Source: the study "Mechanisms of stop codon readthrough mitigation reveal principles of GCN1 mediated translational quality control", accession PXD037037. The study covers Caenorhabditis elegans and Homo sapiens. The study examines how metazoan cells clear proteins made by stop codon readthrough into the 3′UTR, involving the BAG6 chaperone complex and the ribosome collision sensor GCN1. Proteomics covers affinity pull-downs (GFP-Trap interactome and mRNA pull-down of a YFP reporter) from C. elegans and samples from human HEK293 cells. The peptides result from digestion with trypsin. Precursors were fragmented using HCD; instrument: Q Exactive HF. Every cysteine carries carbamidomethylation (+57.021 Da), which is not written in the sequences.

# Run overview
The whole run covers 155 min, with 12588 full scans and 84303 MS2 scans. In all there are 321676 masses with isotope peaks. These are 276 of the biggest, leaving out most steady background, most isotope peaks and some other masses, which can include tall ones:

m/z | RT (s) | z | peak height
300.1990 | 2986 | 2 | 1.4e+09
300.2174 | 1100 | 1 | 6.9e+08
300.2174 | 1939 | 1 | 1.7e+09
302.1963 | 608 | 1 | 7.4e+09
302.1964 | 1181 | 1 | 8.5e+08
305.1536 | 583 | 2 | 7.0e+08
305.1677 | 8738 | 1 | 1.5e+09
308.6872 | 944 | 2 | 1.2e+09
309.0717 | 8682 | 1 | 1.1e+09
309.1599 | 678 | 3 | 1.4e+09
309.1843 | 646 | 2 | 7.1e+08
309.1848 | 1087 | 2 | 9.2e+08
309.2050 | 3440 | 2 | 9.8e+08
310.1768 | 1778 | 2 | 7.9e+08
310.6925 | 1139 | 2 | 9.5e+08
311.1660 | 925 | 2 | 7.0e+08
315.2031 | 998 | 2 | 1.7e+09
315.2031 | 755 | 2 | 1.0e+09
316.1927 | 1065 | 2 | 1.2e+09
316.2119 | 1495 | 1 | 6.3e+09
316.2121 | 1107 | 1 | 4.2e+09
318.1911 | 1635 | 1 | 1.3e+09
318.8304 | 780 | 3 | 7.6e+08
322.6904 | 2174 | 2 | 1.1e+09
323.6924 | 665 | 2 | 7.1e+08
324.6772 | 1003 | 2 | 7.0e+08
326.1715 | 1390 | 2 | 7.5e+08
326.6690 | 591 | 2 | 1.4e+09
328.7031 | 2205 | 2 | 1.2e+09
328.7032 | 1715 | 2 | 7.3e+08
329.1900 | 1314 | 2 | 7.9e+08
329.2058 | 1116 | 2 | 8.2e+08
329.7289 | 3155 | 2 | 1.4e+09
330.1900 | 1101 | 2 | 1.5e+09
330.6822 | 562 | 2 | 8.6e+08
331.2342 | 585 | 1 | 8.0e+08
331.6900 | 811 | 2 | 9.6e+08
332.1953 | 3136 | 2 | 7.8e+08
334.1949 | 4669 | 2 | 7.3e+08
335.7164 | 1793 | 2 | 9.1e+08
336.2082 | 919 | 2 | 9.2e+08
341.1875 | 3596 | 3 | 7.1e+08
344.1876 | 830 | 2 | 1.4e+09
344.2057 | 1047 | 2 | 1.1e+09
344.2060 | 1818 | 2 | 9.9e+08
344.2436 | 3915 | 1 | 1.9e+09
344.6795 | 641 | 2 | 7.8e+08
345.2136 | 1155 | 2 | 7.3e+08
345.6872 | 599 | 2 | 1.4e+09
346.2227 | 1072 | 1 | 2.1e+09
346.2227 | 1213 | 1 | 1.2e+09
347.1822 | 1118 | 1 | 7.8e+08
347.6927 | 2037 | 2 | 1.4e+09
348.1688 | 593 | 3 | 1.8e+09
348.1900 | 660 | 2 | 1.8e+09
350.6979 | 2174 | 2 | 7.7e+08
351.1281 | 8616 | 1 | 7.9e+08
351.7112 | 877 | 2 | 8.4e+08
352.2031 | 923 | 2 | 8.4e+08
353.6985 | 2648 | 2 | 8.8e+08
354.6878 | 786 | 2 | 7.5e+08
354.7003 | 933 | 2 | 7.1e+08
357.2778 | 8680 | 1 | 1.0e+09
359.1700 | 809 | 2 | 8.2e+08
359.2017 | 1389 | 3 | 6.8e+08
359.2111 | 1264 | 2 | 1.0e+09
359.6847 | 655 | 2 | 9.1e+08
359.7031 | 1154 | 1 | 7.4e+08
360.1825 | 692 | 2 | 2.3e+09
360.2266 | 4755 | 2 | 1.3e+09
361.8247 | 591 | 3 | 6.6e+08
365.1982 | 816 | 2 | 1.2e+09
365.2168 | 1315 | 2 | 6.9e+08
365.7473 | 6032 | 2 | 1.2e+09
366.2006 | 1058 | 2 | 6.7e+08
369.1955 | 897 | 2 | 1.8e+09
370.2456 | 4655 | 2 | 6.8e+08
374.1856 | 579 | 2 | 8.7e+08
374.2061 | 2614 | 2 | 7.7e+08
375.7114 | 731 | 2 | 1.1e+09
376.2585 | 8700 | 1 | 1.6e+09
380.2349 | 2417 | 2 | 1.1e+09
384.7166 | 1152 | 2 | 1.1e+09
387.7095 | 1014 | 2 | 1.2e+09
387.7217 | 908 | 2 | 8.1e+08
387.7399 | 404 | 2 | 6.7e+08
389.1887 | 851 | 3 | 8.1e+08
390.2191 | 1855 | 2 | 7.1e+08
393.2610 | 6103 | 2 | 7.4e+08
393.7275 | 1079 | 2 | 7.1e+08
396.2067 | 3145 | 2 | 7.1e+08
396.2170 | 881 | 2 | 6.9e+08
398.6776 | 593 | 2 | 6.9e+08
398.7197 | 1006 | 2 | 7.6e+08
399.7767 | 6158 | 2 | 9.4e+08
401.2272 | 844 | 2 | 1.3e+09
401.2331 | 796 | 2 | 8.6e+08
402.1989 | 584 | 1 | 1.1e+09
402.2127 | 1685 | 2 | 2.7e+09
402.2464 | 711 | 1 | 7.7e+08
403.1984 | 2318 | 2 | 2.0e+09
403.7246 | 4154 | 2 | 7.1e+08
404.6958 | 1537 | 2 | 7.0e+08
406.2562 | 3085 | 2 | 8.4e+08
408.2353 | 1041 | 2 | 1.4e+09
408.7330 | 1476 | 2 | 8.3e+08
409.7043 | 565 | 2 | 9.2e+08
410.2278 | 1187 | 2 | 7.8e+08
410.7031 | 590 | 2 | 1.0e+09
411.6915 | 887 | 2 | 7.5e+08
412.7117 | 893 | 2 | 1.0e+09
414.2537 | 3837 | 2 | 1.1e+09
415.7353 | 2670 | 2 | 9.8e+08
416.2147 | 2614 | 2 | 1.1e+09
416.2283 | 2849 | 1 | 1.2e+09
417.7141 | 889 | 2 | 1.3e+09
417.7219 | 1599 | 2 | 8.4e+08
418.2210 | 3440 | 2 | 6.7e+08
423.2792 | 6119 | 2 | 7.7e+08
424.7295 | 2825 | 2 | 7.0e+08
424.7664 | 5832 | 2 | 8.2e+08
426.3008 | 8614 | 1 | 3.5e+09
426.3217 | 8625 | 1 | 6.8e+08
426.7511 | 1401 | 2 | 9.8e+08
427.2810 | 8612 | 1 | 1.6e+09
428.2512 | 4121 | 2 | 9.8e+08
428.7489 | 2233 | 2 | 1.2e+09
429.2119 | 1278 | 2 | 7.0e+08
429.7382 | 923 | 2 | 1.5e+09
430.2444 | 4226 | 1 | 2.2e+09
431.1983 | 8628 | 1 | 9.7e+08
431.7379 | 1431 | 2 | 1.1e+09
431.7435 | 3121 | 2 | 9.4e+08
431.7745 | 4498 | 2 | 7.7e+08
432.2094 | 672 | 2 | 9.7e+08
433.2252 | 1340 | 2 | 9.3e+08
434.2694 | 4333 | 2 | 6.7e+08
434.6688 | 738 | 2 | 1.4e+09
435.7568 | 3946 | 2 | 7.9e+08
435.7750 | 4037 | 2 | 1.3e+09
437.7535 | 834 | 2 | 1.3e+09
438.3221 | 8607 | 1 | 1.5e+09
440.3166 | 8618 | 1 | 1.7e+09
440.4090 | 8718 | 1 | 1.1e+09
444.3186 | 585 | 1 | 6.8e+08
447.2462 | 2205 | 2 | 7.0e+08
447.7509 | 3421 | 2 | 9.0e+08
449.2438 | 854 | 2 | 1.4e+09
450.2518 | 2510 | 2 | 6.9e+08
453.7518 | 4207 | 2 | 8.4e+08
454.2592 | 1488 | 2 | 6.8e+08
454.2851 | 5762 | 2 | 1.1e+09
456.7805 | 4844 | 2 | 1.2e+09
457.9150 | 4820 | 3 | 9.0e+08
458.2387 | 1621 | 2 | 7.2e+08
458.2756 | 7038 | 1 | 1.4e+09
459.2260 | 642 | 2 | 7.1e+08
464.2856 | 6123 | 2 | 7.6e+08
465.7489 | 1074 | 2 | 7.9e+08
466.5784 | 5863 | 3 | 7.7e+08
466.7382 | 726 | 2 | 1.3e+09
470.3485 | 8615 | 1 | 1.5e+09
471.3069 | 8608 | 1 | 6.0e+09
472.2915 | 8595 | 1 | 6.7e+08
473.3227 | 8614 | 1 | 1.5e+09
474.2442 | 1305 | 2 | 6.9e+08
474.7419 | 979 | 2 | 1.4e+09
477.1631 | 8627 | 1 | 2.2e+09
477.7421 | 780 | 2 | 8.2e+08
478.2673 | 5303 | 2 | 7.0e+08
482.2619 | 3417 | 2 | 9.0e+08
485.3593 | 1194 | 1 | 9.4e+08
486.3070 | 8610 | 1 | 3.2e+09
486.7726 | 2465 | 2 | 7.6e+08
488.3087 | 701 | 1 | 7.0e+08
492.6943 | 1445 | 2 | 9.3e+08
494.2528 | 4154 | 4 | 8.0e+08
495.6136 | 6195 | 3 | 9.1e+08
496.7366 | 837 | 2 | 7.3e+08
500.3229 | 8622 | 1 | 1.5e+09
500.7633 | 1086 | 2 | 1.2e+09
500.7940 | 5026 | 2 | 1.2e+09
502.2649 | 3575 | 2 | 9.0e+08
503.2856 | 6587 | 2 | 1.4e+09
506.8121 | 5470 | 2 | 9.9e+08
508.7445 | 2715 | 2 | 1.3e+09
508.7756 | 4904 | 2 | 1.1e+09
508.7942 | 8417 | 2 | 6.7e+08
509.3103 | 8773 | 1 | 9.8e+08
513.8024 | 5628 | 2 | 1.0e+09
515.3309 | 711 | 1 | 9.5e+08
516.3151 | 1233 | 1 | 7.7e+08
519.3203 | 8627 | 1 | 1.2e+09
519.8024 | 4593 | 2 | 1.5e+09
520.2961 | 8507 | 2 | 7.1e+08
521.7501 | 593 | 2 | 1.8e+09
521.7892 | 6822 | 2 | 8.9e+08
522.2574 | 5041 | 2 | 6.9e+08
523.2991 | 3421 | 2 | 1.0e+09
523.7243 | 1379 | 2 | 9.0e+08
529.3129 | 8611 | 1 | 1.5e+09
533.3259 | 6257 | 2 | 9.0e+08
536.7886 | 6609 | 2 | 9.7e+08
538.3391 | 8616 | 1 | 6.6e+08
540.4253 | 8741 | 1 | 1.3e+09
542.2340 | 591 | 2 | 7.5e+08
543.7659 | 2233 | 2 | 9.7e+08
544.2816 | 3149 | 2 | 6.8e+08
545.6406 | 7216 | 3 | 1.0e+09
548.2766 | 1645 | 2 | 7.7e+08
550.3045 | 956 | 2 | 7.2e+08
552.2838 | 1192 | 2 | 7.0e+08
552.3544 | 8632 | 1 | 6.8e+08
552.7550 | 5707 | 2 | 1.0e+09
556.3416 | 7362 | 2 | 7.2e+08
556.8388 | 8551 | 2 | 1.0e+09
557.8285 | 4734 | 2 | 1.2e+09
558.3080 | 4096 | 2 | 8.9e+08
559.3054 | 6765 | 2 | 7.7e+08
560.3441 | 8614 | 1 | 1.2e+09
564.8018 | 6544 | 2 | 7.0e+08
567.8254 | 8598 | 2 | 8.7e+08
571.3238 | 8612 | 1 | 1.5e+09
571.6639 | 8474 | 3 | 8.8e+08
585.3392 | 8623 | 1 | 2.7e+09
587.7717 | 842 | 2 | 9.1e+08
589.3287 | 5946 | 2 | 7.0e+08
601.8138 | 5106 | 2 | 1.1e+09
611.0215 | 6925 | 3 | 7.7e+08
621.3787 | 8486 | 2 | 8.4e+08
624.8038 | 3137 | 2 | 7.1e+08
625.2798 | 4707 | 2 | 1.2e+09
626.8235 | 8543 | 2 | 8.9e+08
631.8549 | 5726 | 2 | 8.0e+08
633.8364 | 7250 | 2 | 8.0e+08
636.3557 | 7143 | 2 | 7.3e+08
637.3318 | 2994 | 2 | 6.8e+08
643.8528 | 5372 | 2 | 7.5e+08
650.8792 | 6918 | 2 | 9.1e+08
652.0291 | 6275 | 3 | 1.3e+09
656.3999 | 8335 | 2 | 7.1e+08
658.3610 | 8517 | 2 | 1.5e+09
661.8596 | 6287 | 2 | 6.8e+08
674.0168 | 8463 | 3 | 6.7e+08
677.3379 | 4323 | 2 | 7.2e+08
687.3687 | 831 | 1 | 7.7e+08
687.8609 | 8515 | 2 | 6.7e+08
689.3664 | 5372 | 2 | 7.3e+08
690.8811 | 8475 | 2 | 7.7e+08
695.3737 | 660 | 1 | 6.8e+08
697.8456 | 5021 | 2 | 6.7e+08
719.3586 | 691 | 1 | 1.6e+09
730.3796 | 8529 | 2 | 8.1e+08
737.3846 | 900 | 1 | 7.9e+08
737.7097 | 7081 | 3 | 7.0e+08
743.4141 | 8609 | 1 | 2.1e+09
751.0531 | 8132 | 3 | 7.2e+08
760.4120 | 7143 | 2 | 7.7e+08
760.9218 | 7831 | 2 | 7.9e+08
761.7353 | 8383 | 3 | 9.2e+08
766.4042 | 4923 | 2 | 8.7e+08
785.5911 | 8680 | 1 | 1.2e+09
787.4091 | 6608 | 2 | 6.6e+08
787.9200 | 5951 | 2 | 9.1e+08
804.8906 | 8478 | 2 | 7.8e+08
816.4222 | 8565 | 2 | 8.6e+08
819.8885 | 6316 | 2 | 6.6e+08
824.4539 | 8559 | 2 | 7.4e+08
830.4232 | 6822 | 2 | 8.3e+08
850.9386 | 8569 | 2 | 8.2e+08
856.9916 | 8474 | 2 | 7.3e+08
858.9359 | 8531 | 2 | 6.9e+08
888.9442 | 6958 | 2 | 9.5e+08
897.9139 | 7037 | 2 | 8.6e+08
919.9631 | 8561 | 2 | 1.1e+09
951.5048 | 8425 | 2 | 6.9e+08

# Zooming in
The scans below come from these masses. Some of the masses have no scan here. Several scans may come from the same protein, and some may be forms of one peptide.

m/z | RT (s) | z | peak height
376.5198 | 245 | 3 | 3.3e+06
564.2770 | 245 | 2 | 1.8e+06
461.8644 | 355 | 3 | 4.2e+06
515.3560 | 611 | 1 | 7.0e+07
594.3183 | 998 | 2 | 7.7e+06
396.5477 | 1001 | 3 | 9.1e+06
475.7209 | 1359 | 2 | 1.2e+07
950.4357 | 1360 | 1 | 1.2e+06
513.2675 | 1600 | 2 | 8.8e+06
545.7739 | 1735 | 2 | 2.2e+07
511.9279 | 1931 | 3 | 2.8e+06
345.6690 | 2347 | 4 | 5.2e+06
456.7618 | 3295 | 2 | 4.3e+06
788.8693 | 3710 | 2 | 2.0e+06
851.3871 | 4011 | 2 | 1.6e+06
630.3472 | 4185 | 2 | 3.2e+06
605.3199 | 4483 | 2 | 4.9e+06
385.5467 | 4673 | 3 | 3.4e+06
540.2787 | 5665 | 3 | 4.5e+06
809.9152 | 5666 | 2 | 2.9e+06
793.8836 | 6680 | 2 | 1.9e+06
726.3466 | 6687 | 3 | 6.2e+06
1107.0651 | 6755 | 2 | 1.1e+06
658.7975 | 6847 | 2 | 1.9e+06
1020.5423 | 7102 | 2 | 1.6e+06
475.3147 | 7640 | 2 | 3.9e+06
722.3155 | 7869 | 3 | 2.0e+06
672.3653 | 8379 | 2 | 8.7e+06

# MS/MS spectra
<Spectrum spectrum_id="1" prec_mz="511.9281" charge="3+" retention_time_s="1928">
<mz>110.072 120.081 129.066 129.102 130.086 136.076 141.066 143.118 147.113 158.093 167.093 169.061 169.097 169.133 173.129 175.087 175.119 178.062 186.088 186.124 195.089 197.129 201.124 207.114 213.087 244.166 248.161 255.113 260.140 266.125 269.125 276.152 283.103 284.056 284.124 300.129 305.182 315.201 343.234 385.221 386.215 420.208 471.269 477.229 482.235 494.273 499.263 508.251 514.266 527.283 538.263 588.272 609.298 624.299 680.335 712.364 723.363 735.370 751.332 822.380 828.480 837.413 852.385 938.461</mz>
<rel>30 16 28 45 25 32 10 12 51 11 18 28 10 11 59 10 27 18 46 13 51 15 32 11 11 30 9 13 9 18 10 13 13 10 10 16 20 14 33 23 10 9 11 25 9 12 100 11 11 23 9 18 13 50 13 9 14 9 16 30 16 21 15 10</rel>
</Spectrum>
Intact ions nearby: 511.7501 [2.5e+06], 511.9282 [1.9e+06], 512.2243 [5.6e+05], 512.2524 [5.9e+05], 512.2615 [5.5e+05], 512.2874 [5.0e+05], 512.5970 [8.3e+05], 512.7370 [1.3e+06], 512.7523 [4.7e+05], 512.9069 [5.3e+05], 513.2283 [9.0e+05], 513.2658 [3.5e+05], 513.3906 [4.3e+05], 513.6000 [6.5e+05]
Assigned peaks:
147.113: y1
244.166: y2
315.201: y3
527.283: y5
712.364: y7
938.461: y9
385.221: b3
499.263: b4
129.102: y1-H2O
130.086: y1-NH3
680.335: y13-H2O²⁺
120.081: b2-NH3²⁺
482.235: b4-NH3
471.269: a4
284.124: internal-APD
Rank 1: RVENPPENAPDAPK
Estimated confidence: 0.99
Likely also present: GQNVFGDGTK/2 at m/z 511.75, with b2 186.088, y2 248.161, b3 300.129, y3 305.182, y4 420.208, y5 477.229, y6 624.299, y7 723.363, y8 837.413

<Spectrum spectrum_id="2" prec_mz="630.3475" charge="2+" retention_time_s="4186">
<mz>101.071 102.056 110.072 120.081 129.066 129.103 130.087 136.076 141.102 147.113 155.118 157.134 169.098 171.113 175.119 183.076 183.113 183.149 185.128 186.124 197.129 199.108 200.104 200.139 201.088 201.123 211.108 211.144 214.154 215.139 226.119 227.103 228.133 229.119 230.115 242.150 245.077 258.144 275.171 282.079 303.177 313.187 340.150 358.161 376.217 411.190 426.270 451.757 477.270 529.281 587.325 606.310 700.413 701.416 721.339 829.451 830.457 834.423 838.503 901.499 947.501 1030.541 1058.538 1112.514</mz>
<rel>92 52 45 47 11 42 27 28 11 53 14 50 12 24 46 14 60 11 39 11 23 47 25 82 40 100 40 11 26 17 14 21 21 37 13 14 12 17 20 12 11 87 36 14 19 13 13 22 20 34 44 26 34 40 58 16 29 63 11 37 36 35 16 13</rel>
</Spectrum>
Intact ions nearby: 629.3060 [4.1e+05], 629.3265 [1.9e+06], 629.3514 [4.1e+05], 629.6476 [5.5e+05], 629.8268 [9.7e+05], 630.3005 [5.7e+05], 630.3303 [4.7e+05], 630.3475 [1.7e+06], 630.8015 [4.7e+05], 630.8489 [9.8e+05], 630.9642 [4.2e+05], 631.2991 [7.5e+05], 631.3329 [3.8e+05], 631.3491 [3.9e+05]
Assigned peaks:
147.113: y1
275.171: y2
376.217: y3
477.270: y4
606.310: y5
721.339: y6
834.423: y7
947.501: y8
185.128: b2
313.187: b3
426.270: b4
129.103: y1-H2O
130.087: y1-NH3
258.144: y2-NH3
1058.538: y9-NH3
529.281: y9-H2O²⁺
157.134: a2
101.071: immonium Q
102.056: immonium E
Rank 1: LAQLIDETTQK
Estimated confidence: 0.99
Likely also present: EVEAELGNQLR/2 at m/z 629.33, with y1 175.119, b2 229.119, b3 358.161, y5 587.325, y6 700.413, y7 829.451

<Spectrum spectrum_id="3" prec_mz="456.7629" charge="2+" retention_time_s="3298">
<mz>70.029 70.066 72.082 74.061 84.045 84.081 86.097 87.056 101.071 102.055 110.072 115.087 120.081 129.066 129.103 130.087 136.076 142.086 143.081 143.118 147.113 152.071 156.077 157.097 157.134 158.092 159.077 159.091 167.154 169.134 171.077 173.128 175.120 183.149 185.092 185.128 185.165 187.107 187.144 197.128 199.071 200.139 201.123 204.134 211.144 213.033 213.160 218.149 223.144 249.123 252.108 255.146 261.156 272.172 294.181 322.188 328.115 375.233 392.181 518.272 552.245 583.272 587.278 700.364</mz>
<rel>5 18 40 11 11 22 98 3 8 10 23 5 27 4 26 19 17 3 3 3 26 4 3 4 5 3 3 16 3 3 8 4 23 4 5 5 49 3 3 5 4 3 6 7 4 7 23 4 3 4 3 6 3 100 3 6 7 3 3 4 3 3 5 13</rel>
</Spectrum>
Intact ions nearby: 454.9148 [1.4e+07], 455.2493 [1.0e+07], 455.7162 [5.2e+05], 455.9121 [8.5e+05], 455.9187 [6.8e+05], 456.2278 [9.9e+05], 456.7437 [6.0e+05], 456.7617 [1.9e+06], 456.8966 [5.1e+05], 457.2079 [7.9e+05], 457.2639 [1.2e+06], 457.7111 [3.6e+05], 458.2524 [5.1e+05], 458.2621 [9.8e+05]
Assigned peaks:
175.120: y1
272.172: y2
587.278: y5
700.364: y6
213.160: b2
158.092: y1-NH3
255.146: y2-NH3
185.165: a2
157.134: internal-LA-CO
185.128: internal-LA
70.066: immonium P
72.082: immonium V
84.045: immonium E-H2O
86.097: immonium L/I
102.055: immonium E
Rank 1: IVLAEDPR
Estimated confidence: 0.95

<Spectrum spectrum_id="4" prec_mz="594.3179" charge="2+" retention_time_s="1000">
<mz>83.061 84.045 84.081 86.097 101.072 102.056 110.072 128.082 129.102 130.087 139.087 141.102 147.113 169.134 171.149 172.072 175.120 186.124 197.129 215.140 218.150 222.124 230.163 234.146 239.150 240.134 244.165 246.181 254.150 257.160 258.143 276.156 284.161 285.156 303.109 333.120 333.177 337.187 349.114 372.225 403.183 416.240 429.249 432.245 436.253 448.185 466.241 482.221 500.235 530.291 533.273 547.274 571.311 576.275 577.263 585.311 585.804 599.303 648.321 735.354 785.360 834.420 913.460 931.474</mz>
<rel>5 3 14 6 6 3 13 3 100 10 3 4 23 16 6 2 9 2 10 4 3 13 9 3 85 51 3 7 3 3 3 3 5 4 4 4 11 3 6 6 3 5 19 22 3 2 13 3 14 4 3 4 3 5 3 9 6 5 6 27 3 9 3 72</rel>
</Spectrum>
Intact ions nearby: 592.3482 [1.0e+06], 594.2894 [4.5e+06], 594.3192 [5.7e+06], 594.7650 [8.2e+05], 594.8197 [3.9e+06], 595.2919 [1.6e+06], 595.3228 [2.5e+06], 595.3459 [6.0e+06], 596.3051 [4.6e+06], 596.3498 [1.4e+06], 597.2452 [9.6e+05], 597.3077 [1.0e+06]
Assigned peaks:
147.113: y1
276.156: y2
333.177: y3
432.245: y4
547.274: y5
648.321: y6
735.354: y7
834.420: y8
931.474: y9
466.241: y9²⁺
530.291: y10²⁺
257.160: b2
129.102: y1-H2O
130.087: y1-NH3
258.143: y2-H2O
913.460: y9-H2O
239.150: b2-H2O
240.134: b2-NH3
337.187: b3-NH3
436.253: b4-NH3
101.072: a1
585.311: parent-H2O²⁺
585.804: parent-NH3²⁺
169.134: internal-PV-CO
197.129: internal-PV
284.161: internal-PVS
403.183: internal-VSTD
500.235: internal-PVSTD
599.303: internal-PVSTDV
84.045: immonium E-H2O
84.081: immonium K-NH3
102.056: immonium E
Rank 1: QKPVSTDVGEK
Estimated confidence: 0.99

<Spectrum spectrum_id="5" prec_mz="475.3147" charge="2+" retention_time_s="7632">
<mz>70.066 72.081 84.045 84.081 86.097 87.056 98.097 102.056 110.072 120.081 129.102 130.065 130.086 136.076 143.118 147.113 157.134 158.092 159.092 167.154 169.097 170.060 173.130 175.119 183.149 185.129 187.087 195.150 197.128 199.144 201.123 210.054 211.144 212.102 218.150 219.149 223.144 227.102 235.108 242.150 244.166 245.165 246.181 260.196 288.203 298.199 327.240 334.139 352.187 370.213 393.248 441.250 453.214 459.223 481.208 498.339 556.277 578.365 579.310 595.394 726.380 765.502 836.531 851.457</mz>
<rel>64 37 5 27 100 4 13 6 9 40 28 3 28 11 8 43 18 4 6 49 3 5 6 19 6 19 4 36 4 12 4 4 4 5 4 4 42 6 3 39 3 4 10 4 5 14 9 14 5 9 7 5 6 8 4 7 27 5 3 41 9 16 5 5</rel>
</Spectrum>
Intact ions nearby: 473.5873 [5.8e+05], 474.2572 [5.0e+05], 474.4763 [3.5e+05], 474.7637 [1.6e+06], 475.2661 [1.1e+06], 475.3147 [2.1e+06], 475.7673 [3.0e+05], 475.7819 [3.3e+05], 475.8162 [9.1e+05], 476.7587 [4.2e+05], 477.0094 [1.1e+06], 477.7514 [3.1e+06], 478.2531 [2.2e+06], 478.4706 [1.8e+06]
Assigned peaks:
175.119: y1
288.203: y2
498.339: y4
595.394: y5
298.199: y5²⁺
765.502: y7
836.531: y8
185.129: b2
242.150: b3
158.092: y1-NH3
578.365: y5-NH3
157.134: a2
70.066: immonium P
86.097: immonium L/I
Rank 1: LAGLPPILR
Estimated confidence: 0.99

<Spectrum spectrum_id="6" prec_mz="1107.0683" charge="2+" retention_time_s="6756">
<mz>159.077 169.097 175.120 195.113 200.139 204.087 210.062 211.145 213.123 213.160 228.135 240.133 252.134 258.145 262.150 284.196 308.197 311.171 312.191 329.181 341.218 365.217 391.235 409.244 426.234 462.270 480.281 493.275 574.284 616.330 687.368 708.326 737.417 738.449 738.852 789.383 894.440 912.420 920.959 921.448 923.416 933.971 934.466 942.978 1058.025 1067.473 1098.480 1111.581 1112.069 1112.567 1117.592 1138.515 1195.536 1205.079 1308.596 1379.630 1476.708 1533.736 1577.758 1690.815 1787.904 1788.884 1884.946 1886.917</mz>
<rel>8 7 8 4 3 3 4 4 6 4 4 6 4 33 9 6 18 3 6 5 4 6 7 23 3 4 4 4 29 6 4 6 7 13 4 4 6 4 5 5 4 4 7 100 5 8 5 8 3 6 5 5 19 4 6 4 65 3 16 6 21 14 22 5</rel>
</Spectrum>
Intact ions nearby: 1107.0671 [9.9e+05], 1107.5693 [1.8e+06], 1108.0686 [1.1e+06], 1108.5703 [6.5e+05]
Assigned peaks:
175.120: y1
262.150: y2
708.326: y6
923.416: y8
1067.473: y10
1138.515: y11
1195.536: y12
1308.596: y13
1379.630: y14
1476.708: y15
738.852: y15²⁺
1577.758: y16
789.383: y16²⁺
1690.815: y17
1787.904: y18
894.440: y18²⁺
1884.946: y19
942.978: y19²⁺
159.077: b2
258.145: b3
329.181: b4
426.234: b5
737.417: b8
933.971: y19-H2O²⁺
934.466: y19-NH3²⁺
240.133: b3-H2O
311.171: b4-H2O
169.097: internal-AP
195.113: internal-PP
211.145: internal-PI
308.197: internal-PPI
312.191: internal-PIT
365.217: internal-VAPP
409.244: internal-PPIT
480.281: internal-PITPA
Rank 1: SAVAPPITPALGAGSTNGPYESR
Estimated confidence: 0.99

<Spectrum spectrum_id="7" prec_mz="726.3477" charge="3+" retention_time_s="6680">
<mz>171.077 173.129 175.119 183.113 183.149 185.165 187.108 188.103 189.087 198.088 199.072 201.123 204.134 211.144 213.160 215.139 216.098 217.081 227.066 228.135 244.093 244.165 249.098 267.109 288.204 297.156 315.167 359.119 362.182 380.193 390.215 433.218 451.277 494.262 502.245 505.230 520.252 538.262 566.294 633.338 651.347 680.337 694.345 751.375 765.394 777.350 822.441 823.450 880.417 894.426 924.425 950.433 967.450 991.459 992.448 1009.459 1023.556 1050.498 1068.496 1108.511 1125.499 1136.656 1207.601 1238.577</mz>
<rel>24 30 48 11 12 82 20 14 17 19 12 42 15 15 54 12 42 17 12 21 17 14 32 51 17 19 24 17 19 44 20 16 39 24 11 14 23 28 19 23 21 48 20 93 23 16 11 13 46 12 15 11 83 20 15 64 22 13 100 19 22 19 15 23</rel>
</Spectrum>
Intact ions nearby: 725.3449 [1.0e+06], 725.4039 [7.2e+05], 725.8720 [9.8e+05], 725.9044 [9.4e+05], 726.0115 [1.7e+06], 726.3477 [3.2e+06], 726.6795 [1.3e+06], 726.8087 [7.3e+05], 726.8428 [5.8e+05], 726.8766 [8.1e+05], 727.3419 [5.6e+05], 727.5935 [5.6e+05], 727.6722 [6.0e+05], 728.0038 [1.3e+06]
Assigned peaks:
175.119: y1
288.204: y2
566.294: y4
680.337: y5
751.375: y6
880.417: y7
967.450: y8
1068.496: y9
267.109: b2
380.193: b3
538.262: b5
651.347: b6
765.394: b7
894.426: b8
1009.459: b9
505.230: b9²⁺
249.098: b2-H2O
362.182: b3-H2O
433.218: b4-H2O
520.252: b5-H2O
633.338: b6-H2O
171.077: internal-TS-H2O
173.129: internal-SL-CO
183.113: internal-SL-H2O
189.087: internal-TS
199.072: internal-SE-H2O
201.123: internal-SL
216.098: internal-NE-CO
217.081: internal-SE
228.135: internal-LN
244.093: internal-NE
297.156: internal-SLN-H2O
315.167: internal-SLN
359.119: internal-NED
Rank 1: EHLASLNEDVTSEANDYLR isolated at M+1
Estimated confidence: 0.99

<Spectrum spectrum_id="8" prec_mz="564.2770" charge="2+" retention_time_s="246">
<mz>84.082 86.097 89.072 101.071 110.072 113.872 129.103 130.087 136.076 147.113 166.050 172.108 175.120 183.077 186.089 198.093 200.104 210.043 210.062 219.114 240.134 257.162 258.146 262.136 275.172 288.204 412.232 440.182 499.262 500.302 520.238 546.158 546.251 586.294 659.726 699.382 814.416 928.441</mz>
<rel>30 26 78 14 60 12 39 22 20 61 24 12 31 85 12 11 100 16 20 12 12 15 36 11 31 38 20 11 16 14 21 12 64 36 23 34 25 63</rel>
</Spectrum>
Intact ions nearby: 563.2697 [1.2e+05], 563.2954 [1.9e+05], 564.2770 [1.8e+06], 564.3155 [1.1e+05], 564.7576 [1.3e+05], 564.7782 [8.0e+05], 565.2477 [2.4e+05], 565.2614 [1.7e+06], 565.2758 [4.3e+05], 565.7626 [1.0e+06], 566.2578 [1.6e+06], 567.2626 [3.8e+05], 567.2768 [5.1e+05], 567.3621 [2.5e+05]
Assigned peaks:
147.113: y1
275.172: y2
412.232: y3
499.262: y4
586.294: y5
699.382: y6
814.416: y7
928.441: y8
200.104: b2
129.103: y1-H2O
130.087: y1-NH3
257.162: y2-H2O
258.146: y2-NH3
520.238: y9-NH3²⁺
183.077: b2-NH3
172.108: a2
84.082: immonium K-NH3
86.097: immonium L/I
101.071: immonium Q
110.072: immonium H
Rank 1: AQNDLSSHQK
Estimated confidence: 0.99

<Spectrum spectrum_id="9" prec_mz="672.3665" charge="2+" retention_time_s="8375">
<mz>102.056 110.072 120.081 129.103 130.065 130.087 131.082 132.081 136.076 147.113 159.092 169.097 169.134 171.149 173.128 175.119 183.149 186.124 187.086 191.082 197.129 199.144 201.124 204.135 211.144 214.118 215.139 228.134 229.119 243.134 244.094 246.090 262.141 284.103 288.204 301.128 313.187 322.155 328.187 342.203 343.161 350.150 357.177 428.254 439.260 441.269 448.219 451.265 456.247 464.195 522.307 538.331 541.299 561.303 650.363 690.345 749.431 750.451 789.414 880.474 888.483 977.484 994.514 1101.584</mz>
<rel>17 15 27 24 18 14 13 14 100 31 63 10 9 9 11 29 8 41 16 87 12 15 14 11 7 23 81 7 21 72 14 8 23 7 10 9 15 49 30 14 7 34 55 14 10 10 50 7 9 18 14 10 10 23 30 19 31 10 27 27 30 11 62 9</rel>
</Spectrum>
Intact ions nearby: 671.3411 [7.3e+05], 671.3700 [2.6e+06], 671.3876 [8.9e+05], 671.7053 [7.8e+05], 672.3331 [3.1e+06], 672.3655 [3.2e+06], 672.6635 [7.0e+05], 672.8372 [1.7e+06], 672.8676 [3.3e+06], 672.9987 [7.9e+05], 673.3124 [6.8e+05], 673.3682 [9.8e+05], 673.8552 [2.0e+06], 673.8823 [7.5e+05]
Assigned peaks:
147.113: y1
262.141: y2
448.219: y3
561.303: y4
690.345: y5
789.414: y6
888.483: y7
1101.584: y9
243.134: b2
357.177: b3
456.247: b4
129.103: y1-H2O
130.087: y1-NH3
215.139: a2
313.187: internal-NVV
328.187: internal-VVE
342.203: internal-VEI
343.161: internal-ENV
441.269: internal-VVEI
102.056: immonium E
159.092: immonium W
Rank 1: LENVVVEIWDK
Estimated confidence: 0.99
Likely also present: YWNMVQAYLR/2 at m/z 672.33, with y1 175.119, y2 288.204, b2 350.150, y3 451.265, b3 464.195, y4 522.307, y5 650.363, y6 749.431, y7 880.474, y8 994.514

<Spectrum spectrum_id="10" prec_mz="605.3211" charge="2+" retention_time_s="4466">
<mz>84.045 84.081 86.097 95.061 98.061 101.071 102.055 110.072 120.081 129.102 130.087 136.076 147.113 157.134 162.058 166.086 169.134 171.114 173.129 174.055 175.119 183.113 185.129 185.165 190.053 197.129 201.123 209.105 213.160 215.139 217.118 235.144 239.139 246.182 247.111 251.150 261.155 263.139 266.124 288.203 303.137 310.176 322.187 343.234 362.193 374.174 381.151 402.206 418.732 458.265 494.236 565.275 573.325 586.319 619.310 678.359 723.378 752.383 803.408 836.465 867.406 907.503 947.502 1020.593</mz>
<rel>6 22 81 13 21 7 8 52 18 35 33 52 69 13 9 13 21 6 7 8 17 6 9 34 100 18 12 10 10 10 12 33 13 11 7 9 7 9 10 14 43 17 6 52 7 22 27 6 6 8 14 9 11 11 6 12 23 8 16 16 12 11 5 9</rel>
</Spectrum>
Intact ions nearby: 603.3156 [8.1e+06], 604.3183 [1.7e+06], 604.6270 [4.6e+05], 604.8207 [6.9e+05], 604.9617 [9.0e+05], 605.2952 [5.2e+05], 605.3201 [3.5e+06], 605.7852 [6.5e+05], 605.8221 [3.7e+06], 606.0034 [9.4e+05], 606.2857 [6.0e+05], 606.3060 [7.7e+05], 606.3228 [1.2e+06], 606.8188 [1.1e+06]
Assigned peaks:
147.113: y1
246.182: y2
343.234: y3
458.265: y4
586.319: y5
723.378: y6
362.193: y6²⁺
836.465: y7
418.732: y7²⁺
907.503: y8
1020.593: y9
190.053: b1
303.137: b2
374.174: b3
752.383: b6
867.406: b7
129.102: y1-H2O
130.087: y1-NH3
239.139: b2-CH4SO
310.176: b3-CH4SO
803.408: b7-CH4SO
162.058: a1
157.134: internal-LA-CO
169.134: internal-PV-CO
185.129: internal-LA
197.129: internal-PV
251.150: internal-LH
266.124: internal-HQ
322.187: internal-ALH
381.151: internal-HQD
494.236: internal-LHQD
84.045: immonium Q-NH3
84.081: immonium K-NH3
86.097: immonium L/I
101.071: immonium Q
110.072: immonium H
Rank 1: [Acetyl]-M[Oxidation]LALHQDPVK
Estimated confidence: 0.99

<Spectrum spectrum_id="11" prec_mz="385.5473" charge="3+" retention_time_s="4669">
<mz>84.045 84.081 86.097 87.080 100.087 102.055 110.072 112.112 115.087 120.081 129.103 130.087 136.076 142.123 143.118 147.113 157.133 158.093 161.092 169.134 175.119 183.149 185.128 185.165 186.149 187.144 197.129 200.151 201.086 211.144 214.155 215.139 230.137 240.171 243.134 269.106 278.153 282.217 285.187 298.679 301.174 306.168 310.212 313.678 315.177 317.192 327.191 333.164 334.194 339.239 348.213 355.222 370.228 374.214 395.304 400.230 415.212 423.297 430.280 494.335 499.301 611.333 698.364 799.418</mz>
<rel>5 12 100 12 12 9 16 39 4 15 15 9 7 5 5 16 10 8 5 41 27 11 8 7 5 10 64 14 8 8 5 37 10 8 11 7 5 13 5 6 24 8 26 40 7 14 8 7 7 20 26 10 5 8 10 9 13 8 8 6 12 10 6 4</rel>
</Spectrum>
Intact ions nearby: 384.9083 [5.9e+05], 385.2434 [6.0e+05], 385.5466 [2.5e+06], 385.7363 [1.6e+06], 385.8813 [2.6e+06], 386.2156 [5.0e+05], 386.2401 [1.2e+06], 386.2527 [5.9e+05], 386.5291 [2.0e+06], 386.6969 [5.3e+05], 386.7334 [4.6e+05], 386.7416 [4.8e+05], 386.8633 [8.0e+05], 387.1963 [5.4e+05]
Assigned peaks:
147.113: y1
278.153: y2
415.212: y3
611.333: y5
306.168: y5²⁺
698.364: y6
799.418: y7
243.134: b2
129.103: y1-H2O
130.087: y1-NH3
215.139: a2
84.045: immonium E-H2O
84.081: immonium K-NH3
86.097: immonium L/I
102.055: immonium E
110.072: immonium H
Rank 1: LELTSPVHMK
Estimated confidence: 0.99

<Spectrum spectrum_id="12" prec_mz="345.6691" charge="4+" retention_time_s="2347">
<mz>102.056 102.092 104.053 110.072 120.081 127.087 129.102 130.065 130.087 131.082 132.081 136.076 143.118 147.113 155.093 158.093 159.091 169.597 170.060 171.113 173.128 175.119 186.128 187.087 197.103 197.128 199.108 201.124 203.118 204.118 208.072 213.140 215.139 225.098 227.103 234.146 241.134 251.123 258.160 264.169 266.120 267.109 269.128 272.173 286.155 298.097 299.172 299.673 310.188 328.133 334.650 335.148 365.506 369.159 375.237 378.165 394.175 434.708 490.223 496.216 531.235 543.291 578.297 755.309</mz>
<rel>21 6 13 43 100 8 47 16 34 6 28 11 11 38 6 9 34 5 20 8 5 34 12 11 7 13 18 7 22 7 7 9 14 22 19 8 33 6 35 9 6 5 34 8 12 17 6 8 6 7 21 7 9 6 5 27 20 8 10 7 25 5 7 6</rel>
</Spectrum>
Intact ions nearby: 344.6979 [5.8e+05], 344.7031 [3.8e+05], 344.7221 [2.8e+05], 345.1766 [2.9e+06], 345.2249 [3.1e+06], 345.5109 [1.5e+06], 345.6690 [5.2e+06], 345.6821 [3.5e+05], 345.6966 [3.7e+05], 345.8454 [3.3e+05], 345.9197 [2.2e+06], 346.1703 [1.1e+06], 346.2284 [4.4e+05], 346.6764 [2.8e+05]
Assigned peaks:
147.113: y1
234.146: y2
394.175: y3
531.235: y4
266.120: y4²⁺
334.650: y5²⁺
378.165: y6²⁺
434.708: y7²⁺
365.506: y9³⁺
286.155: b2
129.102: y1-H2O
130.087: y1-NH3
369.159: y6-H2O²⁺
490.223: y8-H2O²⁺
258.160: a2
102.056: immonium E
110.072: immonium H
159.091: immonium W
Rank 1: WVPEISHHCSK
Estimated confidence: 0.99

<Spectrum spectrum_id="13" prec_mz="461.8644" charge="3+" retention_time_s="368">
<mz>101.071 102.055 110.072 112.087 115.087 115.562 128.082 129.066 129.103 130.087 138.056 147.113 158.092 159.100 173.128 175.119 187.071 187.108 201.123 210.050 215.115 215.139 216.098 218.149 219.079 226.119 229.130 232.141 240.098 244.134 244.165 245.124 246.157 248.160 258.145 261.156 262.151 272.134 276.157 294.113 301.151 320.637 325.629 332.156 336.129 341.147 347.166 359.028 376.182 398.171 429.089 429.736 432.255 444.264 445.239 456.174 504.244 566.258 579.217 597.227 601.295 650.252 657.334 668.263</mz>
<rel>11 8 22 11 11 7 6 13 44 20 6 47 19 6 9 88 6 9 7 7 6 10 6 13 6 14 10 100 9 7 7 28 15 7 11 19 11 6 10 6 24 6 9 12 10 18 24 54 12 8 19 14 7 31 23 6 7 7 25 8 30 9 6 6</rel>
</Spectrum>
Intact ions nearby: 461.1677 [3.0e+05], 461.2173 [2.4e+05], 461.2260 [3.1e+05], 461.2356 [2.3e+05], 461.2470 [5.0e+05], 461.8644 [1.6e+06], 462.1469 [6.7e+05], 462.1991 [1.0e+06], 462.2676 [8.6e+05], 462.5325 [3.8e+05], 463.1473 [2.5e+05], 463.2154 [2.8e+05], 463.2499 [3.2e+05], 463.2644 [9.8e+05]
Assigned peaks:
147.113: y1
261.156: y2
376.182: y3
504.244: y4
601.295: y5
301.151: y5²⁺
597.227: b5
668.263: b6
129.103: y1-H2O
130.087: y1-NH3
336.129: b3-H2O
579.217: b5-H2O
650.252: b6-H2O
325.629: b6-H2O²⁺
102.055: a1
341.147: internal-DPQ
456.174: internal-DPQD
101.071: immonium Q
110.072: immonium H
Rank 1: ESHENADPQDNK
Estimated confidence: 0.99

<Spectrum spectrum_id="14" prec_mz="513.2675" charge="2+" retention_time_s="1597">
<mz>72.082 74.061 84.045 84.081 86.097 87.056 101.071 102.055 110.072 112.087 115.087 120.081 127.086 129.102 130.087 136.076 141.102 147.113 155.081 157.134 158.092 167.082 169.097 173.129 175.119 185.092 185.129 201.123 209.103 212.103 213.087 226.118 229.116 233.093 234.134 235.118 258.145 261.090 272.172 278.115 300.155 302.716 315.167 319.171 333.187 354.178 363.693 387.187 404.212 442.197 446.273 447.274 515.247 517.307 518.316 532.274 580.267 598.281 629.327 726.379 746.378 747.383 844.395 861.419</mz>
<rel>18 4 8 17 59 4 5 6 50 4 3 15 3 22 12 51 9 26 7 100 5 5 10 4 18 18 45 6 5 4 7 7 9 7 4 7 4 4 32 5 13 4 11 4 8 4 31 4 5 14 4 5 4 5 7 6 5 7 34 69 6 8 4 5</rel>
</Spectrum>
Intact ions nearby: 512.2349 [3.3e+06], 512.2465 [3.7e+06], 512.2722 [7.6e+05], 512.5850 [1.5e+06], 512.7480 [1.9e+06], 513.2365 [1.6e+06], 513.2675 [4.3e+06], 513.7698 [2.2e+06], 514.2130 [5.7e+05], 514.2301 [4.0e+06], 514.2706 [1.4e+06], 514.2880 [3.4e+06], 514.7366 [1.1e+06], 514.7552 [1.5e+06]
Assigned peaks:
147.113: y1
404.212: y3
532.274: y4
629.327: y5
315.167: y5²⁺
726.379: y6
363.693: y6²⁺
185.129: b2
300.155: b3
129.102: y1-H2O
130.087: y1-NH3
258.145: y2-H2O
387.187: y3-NH3
515.247: y4-NH3
861.419: b8-H2O
157.134: a2
185.092: internal-DP-CO
201.123: internal-LD-CO
213.087: internal-DP
226.118: internal-PQ
229.116: internal-LD
354.178: internal-PQQ
84.045: immonium E-H2O
84.081: immonium K-NH3
86.097: immonium L/I
101.071: immonium Q
102.055: immonium E
Rank 1: ALDPPQQEK
Estimated confidence: 0.99

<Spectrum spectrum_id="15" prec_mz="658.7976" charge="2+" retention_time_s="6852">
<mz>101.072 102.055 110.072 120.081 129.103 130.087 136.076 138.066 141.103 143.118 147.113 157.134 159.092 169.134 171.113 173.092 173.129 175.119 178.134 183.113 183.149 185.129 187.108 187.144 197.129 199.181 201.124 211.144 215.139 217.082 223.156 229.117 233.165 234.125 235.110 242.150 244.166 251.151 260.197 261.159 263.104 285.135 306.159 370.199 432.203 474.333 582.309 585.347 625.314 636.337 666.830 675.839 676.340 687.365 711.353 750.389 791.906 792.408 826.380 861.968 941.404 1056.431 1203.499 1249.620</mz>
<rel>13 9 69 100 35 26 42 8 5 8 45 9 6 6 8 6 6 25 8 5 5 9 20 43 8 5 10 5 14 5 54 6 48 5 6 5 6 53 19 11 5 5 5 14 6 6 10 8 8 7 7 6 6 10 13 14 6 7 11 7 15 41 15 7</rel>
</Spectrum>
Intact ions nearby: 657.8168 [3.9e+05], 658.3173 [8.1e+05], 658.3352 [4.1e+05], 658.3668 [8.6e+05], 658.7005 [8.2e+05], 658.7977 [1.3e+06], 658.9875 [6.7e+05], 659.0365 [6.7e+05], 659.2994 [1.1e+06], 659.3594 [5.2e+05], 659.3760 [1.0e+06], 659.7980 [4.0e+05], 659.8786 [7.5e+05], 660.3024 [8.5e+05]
Assigned peaks:
175.119: y1
306.159: y2
582.309: y4
711.353: y5
826.380: y6
941.404: y7
1056.431: y8
1203.499: y9
261.159: b2
233.165: a2
102.055: immonium E
120.081: immonium F
136.076: immonium Y
Rank 1: LFDDDEYLMR
Estimated confidence: 0.99

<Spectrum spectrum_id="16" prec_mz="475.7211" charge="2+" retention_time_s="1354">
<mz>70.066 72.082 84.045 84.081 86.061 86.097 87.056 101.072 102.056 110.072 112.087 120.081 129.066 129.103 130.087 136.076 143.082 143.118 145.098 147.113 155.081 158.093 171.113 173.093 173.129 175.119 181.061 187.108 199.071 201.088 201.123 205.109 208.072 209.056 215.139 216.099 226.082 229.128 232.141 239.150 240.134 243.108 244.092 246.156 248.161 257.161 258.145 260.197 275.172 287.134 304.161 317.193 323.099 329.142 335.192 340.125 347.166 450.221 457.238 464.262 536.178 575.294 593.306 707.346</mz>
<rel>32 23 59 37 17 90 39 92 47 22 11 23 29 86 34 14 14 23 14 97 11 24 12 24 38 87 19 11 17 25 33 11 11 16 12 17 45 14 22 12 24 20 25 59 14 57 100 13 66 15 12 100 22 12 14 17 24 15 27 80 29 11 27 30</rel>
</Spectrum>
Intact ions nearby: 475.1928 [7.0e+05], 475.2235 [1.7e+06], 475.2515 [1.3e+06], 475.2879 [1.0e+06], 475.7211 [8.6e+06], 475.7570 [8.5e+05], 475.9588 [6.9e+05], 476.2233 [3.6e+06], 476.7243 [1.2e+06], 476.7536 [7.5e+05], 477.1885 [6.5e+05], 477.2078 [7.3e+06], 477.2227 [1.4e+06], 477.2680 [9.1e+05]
Assigned peaks:
175.119: y1
246.156: y2
317.193: y3
464.262: y4
593.306: y5
707.346: y6
244.092: b2
158.093: y1-NH3
229.128: y2-NH3
575.294: y5-H2O
226.082: b2-H2O
340.125: b3-H2O
102.056: a1
216.099: a2
84.045: immonium E-H2O
87.056: immonium N
112.087: immonium R-NH3
120.081: immonium F
Rank 1: ENNEFAAR
Estimated confidence: 0.99

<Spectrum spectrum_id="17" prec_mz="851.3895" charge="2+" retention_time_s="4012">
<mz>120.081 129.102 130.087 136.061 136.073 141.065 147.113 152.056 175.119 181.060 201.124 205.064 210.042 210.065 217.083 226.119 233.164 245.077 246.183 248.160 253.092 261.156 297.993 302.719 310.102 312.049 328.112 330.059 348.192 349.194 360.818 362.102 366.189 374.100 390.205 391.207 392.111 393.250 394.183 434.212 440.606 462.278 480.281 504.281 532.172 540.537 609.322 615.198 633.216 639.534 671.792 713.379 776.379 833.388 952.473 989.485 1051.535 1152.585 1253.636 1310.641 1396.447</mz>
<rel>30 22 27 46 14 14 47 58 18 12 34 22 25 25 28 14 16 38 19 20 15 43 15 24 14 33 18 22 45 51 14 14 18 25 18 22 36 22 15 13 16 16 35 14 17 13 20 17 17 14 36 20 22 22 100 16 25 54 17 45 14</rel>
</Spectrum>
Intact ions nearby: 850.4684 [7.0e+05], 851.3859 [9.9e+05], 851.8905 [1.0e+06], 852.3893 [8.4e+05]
Assigned peaks:
147.113: y1
246.183: y2
393.250: y3
480.281: y4
609.322: y5
952.473: y8
1051.535: y9
1152.585: y10
1253.636: y11
245.077: b2
392.111: b3
129.102: y1-H2O
130.087: y1-NH3
328.112: b3-CH4SO
374.100: b3-H2O
532.172: b5-H2O
633.216: b6-H2O
217.083: a2
120.081: immonium F
Rank 1: DEM[Oxidation]GTTVTNQESFVK
Estimated confidence: 0.99

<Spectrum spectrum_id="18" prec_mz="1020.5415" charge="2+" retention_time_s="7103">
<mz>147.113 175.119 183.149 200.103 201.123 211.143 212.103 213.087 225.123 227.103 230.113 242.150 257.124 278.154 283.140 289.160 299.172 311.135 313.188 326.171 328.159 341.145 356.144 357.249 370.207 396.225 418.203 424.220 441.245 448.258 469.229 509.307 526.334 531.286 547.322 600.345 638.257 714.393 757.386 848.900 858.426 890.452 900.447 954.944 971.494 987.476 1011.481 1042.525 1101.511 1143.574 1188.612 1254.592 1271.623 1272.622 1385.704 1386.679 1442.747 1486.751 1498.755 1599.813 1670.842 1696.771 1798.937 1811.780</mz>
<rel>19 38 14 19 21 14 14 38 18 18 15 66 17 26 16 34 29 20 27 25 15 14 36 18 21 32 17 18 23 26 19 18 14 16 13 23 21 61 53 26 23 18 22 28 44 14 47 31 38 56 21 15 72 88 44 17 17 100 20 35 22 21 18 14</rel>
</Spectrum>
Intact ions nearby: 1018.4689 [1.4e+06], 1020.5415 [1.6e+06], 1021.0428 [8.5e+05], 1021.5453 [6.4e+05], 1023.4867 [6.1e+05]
Assigned peaks:
175.119: y1
289.160: y2
600.345: y5
714.393: y6
900.447: y8
971.494: y9
1042.525: y10
1143.574: y11
1272.622: y12
1385.704: y13
1486.751: y14
1599.813: y15
1670.842: y16
1798.937: y18
242.150: b2
299.172: b3
370.207: b4
441.245: b5
1254.592: y12-H2O
225.123: b2-NH3
424.220: b5-NH3
200.103: internal-GAA
212.103: internal-NP
257.124: internal-QGA
313.188: internal-GAAI
328.159: internal-QGAA
Rank 1: LQGAAITLETAAADNPTLNR
Estimated confidence: 0.99

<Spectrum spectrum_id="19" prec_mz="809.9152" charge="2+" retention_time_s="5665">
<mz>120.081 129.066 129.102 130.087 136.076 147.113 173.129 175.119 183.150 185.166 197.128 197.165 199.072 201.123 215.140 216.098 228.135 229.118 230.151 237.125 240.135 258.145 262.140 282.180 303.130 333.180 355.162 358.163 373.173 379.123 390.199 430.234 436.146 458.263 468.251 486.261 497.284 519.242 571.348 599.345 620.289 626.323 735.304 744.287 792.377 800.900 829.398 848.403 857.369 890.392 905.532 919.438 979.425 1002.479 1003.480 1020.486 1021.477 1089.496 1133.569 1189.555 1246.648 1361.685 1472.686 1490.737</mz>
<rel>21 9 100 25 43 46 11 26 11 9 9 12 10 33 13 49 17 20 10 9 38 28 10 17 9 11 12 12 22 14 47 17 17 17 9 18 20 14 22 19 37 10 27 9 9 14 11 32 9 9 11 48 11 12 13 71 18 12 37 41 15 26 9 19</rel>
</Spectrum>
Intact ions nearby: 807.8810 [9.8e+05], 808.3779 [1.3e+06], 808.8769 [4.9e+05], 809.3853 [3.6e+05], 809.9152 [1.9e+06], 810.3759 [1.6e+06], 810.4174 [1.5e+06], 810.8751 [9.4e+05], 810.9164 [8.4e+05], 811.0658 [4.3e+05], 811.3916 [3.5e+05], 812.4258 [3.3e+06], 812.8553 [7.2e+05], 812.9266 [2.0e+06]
Assigned peaks:
147.113: y1
333.180: y3
390.199: y4
519.242: y5
620.289: y6
848.403: y8
919.438: y9
1020.486: y10
1133.569: y11
1246.648: y12
1361.685: y13
1490.737: y14
258.145: b2
373.173: b3
486.261: b4
599.345: b5
129.102: y1-H2O
130.087: y1-NH3
1002.479: y10-H2O
240.135: b2-H2O
355.162: b3-H2O
468.251: b4-H2O
230.151: a2
458.263: a4
571.348: a5
800.900: parent-H2O²⁺
197.128: internal-LT-H2O
201.123: internal-DL-CO
215.140: internal-LT
229.118: internal-DL
358.163: internal-EDL
1003.480: y10-H2O isotope
Rank 1: KEDLLTALDTEGGEK
Estimated confidence: 0.99

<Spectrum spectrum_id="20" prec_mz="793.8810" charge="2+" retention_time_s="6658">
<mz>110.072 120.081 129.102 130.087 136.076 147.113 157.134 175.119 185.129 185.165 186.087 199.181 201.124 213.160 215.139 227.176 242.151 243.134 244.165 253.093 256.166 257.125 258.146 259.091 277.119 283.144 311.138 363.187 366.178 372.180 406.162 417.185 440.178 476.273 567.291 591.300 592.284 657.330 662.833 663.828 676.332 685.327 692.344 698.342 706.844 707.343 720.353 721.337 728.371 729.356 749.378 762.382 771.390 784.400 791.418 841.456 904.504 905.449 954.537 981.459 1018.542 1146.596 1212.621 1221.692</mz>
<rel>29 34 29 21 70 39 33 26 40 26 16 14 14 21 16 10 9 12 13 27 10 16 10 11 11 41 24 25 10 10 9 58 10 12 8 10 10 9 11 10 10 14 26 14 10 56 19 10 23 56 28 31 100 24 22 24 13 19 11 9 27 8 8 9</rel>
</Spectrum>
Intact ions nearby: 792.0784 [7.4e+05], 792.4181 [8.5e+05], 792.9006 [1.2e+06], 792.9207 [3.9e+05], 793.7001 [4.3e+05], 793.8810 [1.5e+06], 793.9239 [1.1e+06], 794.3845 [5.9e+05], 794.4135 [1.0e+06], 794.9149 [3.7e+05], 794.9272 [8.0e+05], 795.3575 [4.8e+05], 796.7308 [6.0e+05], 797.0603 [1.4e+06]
Assigned peaks:
175.119: y1
592.284: y5
721.337: y6
905.449: y8
1018.542: y9
311.138: b2
440.178: b3
657.330: y6-CH4SO
728.371: y7-CH4SO
841.456: y8-CH4SO
954.537: y9-CH4SO
1212.621: y11-CH4SO
283.144: a2
120.081: immonium F
136.076: immonium Y
Rank 1: YFEELIAEQM[Oxidation]AAR
Estimated confidence: 0.99

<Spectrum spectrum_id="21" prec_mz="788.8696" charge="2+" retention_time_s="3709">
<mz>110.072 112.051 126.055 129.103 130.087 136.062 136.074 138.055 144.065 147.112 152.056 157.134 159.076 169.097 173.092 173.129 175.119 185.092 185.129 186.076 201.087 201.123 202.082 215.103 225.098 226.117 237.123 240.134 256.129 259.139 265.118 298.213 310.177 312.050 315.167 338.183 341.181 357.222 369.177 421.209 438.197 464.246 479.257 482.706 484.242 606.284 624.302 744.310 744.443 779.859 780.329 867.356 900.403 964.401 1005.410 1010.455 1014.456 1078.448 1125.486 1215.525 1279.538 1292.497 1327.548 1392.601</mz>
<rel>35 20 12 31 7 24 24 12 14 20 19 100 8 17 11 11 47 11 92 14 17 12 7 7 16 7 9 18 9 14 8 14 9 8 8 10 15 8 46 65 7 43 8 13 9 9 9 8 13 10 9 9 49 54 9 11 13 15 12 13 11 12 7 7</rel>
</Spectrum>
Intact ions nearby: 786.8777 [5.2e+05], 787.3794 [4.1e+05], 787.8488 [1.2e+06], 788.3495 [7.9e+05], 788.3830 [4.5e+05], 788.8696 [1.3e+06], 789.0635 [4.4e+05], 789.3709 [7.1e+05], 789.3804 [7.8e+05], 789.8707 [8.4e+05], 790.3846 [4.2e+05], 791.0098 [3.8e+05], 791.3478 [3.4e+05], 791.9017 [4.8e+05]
Assigned peaks:
175.119: y1
780.329: y6
867.356: y7
964.401: y8
482.706: y8²⁺
1078.448: y9
1279.538: y11
1392.601: y12
185.129: b2
298.213: b3
357.222: y3-CH4SO
900.403: y8-CH4SO
1014.456: y9-CH4SO
1215.525: y11-CH4SO
157.134: a2
779.859: parent-H2O²⁺
315.167: internal-LSN
Rank 1: AILSNNPSEDDM[Oxidation]VR
Estimated confidence: 0.99

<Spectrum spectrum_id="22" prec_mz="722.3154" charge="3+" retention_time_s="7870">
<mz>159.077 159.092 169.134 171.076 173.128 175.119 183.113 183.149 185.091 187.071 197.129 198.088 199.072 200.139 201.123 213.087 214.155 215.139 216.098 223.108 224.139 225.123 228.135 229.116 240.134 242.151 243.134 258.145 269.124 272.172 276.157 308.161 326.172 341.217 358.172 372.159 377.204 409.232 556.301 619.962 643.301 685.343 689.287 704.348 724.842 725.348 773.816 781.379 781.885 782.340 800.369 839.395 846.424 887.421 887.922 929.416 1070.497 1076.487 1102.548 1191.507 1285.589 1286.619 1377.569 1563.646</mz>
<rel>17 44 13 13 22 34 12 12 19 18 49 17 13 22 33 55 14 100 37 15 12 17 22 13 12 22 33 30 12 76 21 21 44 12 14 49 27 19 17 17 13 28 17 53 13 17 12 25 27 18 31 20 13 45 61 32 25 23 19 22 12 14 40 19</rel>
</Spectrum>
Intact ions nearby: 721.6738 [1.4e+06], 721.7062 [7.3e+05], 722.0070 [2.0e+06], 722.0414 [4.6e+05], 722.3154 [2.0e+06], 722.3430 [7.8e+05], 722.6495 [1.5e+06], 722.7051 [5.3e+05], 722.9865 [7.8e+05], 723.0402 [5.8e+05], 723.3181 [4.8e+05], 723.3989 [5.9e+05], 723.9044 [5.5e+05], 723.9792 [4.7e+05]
Assigned peaks:
175.119: y1
272.172: y2
409.232: y3
556.301: y4
685.343: y5
800.369: y6
929.416: y7
1076.487: y8
1191.507: y9
1377.569: y11
689.287: y11²⁺
1563.646: y12
159.077: b2
216.098: b3
773.816: y12-NH3²⁺
198.088: b3-H2O
159.092: immonium W
Rank 1: GTGGESIWGEDFEDEFHPR
Estimated confidence: 0.99

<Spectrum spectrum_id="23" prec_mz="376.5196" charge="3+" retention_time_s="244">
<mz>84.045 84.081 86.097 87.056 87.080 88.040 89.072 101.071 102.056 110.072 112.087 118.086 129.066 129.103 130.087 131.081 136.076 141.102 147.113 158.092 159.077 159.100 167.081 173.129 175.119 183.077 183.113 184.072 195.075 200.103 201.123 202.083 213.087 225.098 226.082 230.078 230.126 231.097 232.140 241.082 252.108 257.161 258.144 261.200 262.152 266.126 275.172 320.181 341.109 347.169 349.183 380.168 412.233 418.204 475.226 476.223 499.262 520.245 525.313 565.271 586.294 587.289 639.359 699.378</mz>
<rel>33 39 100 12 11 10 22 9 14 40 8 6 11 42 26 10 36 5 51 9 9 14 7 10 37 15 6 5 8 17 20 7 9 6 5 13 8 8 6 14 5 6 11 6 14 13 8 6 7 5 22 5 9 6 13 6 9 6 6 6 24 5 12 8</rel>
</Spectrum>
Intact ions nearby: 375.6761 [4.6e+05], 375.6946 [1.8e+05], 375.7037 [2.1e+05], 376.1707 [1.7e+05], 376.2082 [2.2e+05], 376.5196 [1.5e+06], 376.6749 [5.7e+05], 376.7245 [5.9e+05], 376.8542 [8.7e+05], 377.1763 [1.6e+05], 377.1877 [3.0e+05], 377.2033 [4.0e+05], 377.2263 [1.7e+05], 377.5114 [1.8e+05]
The same neutral mass as scan 8, in a different charge state and at about the same time. Shared peaks include scan 8's b2, y1, y2, y3, y4, y5 and y6.
Assigned peaks:
147.113: y1
275.172: y2
412.233: y3
499.262: y4
586.294: y5
699.378: y6
200.103: b2
129.103: y1-H2O
130.087: y1-NH3
257.161: y2-H2O
258.144: y2-NH3
520.245: y9-NH3²⁺
183.077: b2-NH3
84.045: immonium Q-NH3
84.081: immonium K-NH3
86.097: immonium L/I
87.056: immonium N
88.040: immonium D
101.071: immonium Q
110.072: immonium H
Rank 1: AQNDLSSHQK
Estimated confidence: 0.99

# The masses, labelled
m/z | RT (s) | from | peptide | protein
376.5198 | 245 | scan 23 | AQNDLSSHQK | pas-6
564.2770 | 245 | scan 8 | AQNDLSSHQK | pas-6
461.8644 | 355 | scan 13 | ESHENADPQDNK | ima-2
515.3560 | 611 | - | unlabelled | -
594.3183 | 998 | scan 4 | QKPVSTDVGEK | cdc-42
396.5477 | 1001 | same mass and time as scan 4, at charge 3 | QKPVSTDVGEK | cdc-42
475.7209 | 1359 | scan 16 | ENNEFAAR | cbp-3
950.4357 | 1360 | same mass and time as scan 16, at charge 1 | ENNEFAAR | cbp-3
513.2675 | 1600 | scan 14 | ALDPPQQEK | cdc-42
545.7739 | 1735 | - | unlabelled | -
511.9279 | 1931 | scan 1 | RVENPPENAPDAPK | cyn-15
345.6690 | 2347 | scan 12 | WVPEISHHCSK | cdc-42
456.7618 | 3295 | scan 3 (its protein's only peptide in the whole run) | IVLAEDPR | rexd-1 (rests on one peptide)
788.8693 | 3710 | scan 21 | AILSNNPSEDDM[Oxidation]VR | ima-2
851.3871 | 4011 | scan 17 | DEM[Oxidation]GTTVTNQESFVK | sth-1
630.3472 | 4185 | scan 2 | LAQLIDETTQK | cyn-15
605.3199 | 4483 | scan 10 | [Acetyl]-M[Oxidation]LALHQDPVK | cbp-3
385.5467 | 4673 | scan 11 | LELTSPVHMK | enu-3.2
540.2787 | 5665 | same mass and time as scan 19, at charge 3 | KEDLLTALDTEGGEK | cyn-15
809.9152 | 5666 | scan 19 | KEDLLTALDTEGGEK | cyn-15
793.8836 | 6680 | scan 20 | YFEELIAEQM[Oxidation]AAR | enu-3.2
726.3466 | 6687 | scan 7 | EHLASLNEDVTSEANDYLR isolated at M+1 | vms-1
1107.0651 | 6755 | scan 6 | SAVAPPITPALGAGSTNGPYESR | enu-3.2
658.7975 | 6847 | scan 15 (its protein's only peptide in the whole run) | LFDDDEYLMR | ptpn-22 (rests on one peptide)
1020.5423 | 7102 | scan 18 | LQGAAITLETAAADNPTLNR | cyn-15
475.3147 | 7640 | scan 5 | LAGLPPILR | vms-1
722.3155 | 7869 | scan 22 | GTGGESIWGEDFEDEFHPR | cyn-15
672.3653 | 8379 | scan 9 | LENVVVEIWDK | ttr-54

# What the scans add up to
- Scans 1, 2, 18, 19 and 22: 5 peptides of peptidylprolyl isomerase (cyn-15, Q9U1Q3). These scans cover residues 14-27, 281-291, 387-406, 456-470 and 533-551 of its 629 residues.
- Scans 4, 12 and 14: 3 peptides of Cell division control protein 42 homolog (cdc-42, Q05062). These scans cover residues 97-107, 134-144 and 176-184 of its 191 residues.
- Scans 5 and 7: 2 peptides of tRNA endonuclease vms-1 (vms-1, P34511). These scans cover residues 412-430 and 575-583 of its 618 residues.
- Scans 6, 11 and 20: 3 peptides of ENhancer of Uncoordination (enu-3.2, Q18507). These scans cover residues 141-153, 204-226 and 325-334 of its 462 residues.
- Scans 10 and 16: 2 peptides of histone acetyltransferase (cbp-3, Q7JMS5). These scans cover residues 1-10 and 33-40 of its 199 residues.
- Scans 13 and 21: 2 peptides of Importin subunit alpha-2 (ima-2, P91276). These scans cover residues 95-108 and 517-528 of its 531 residues.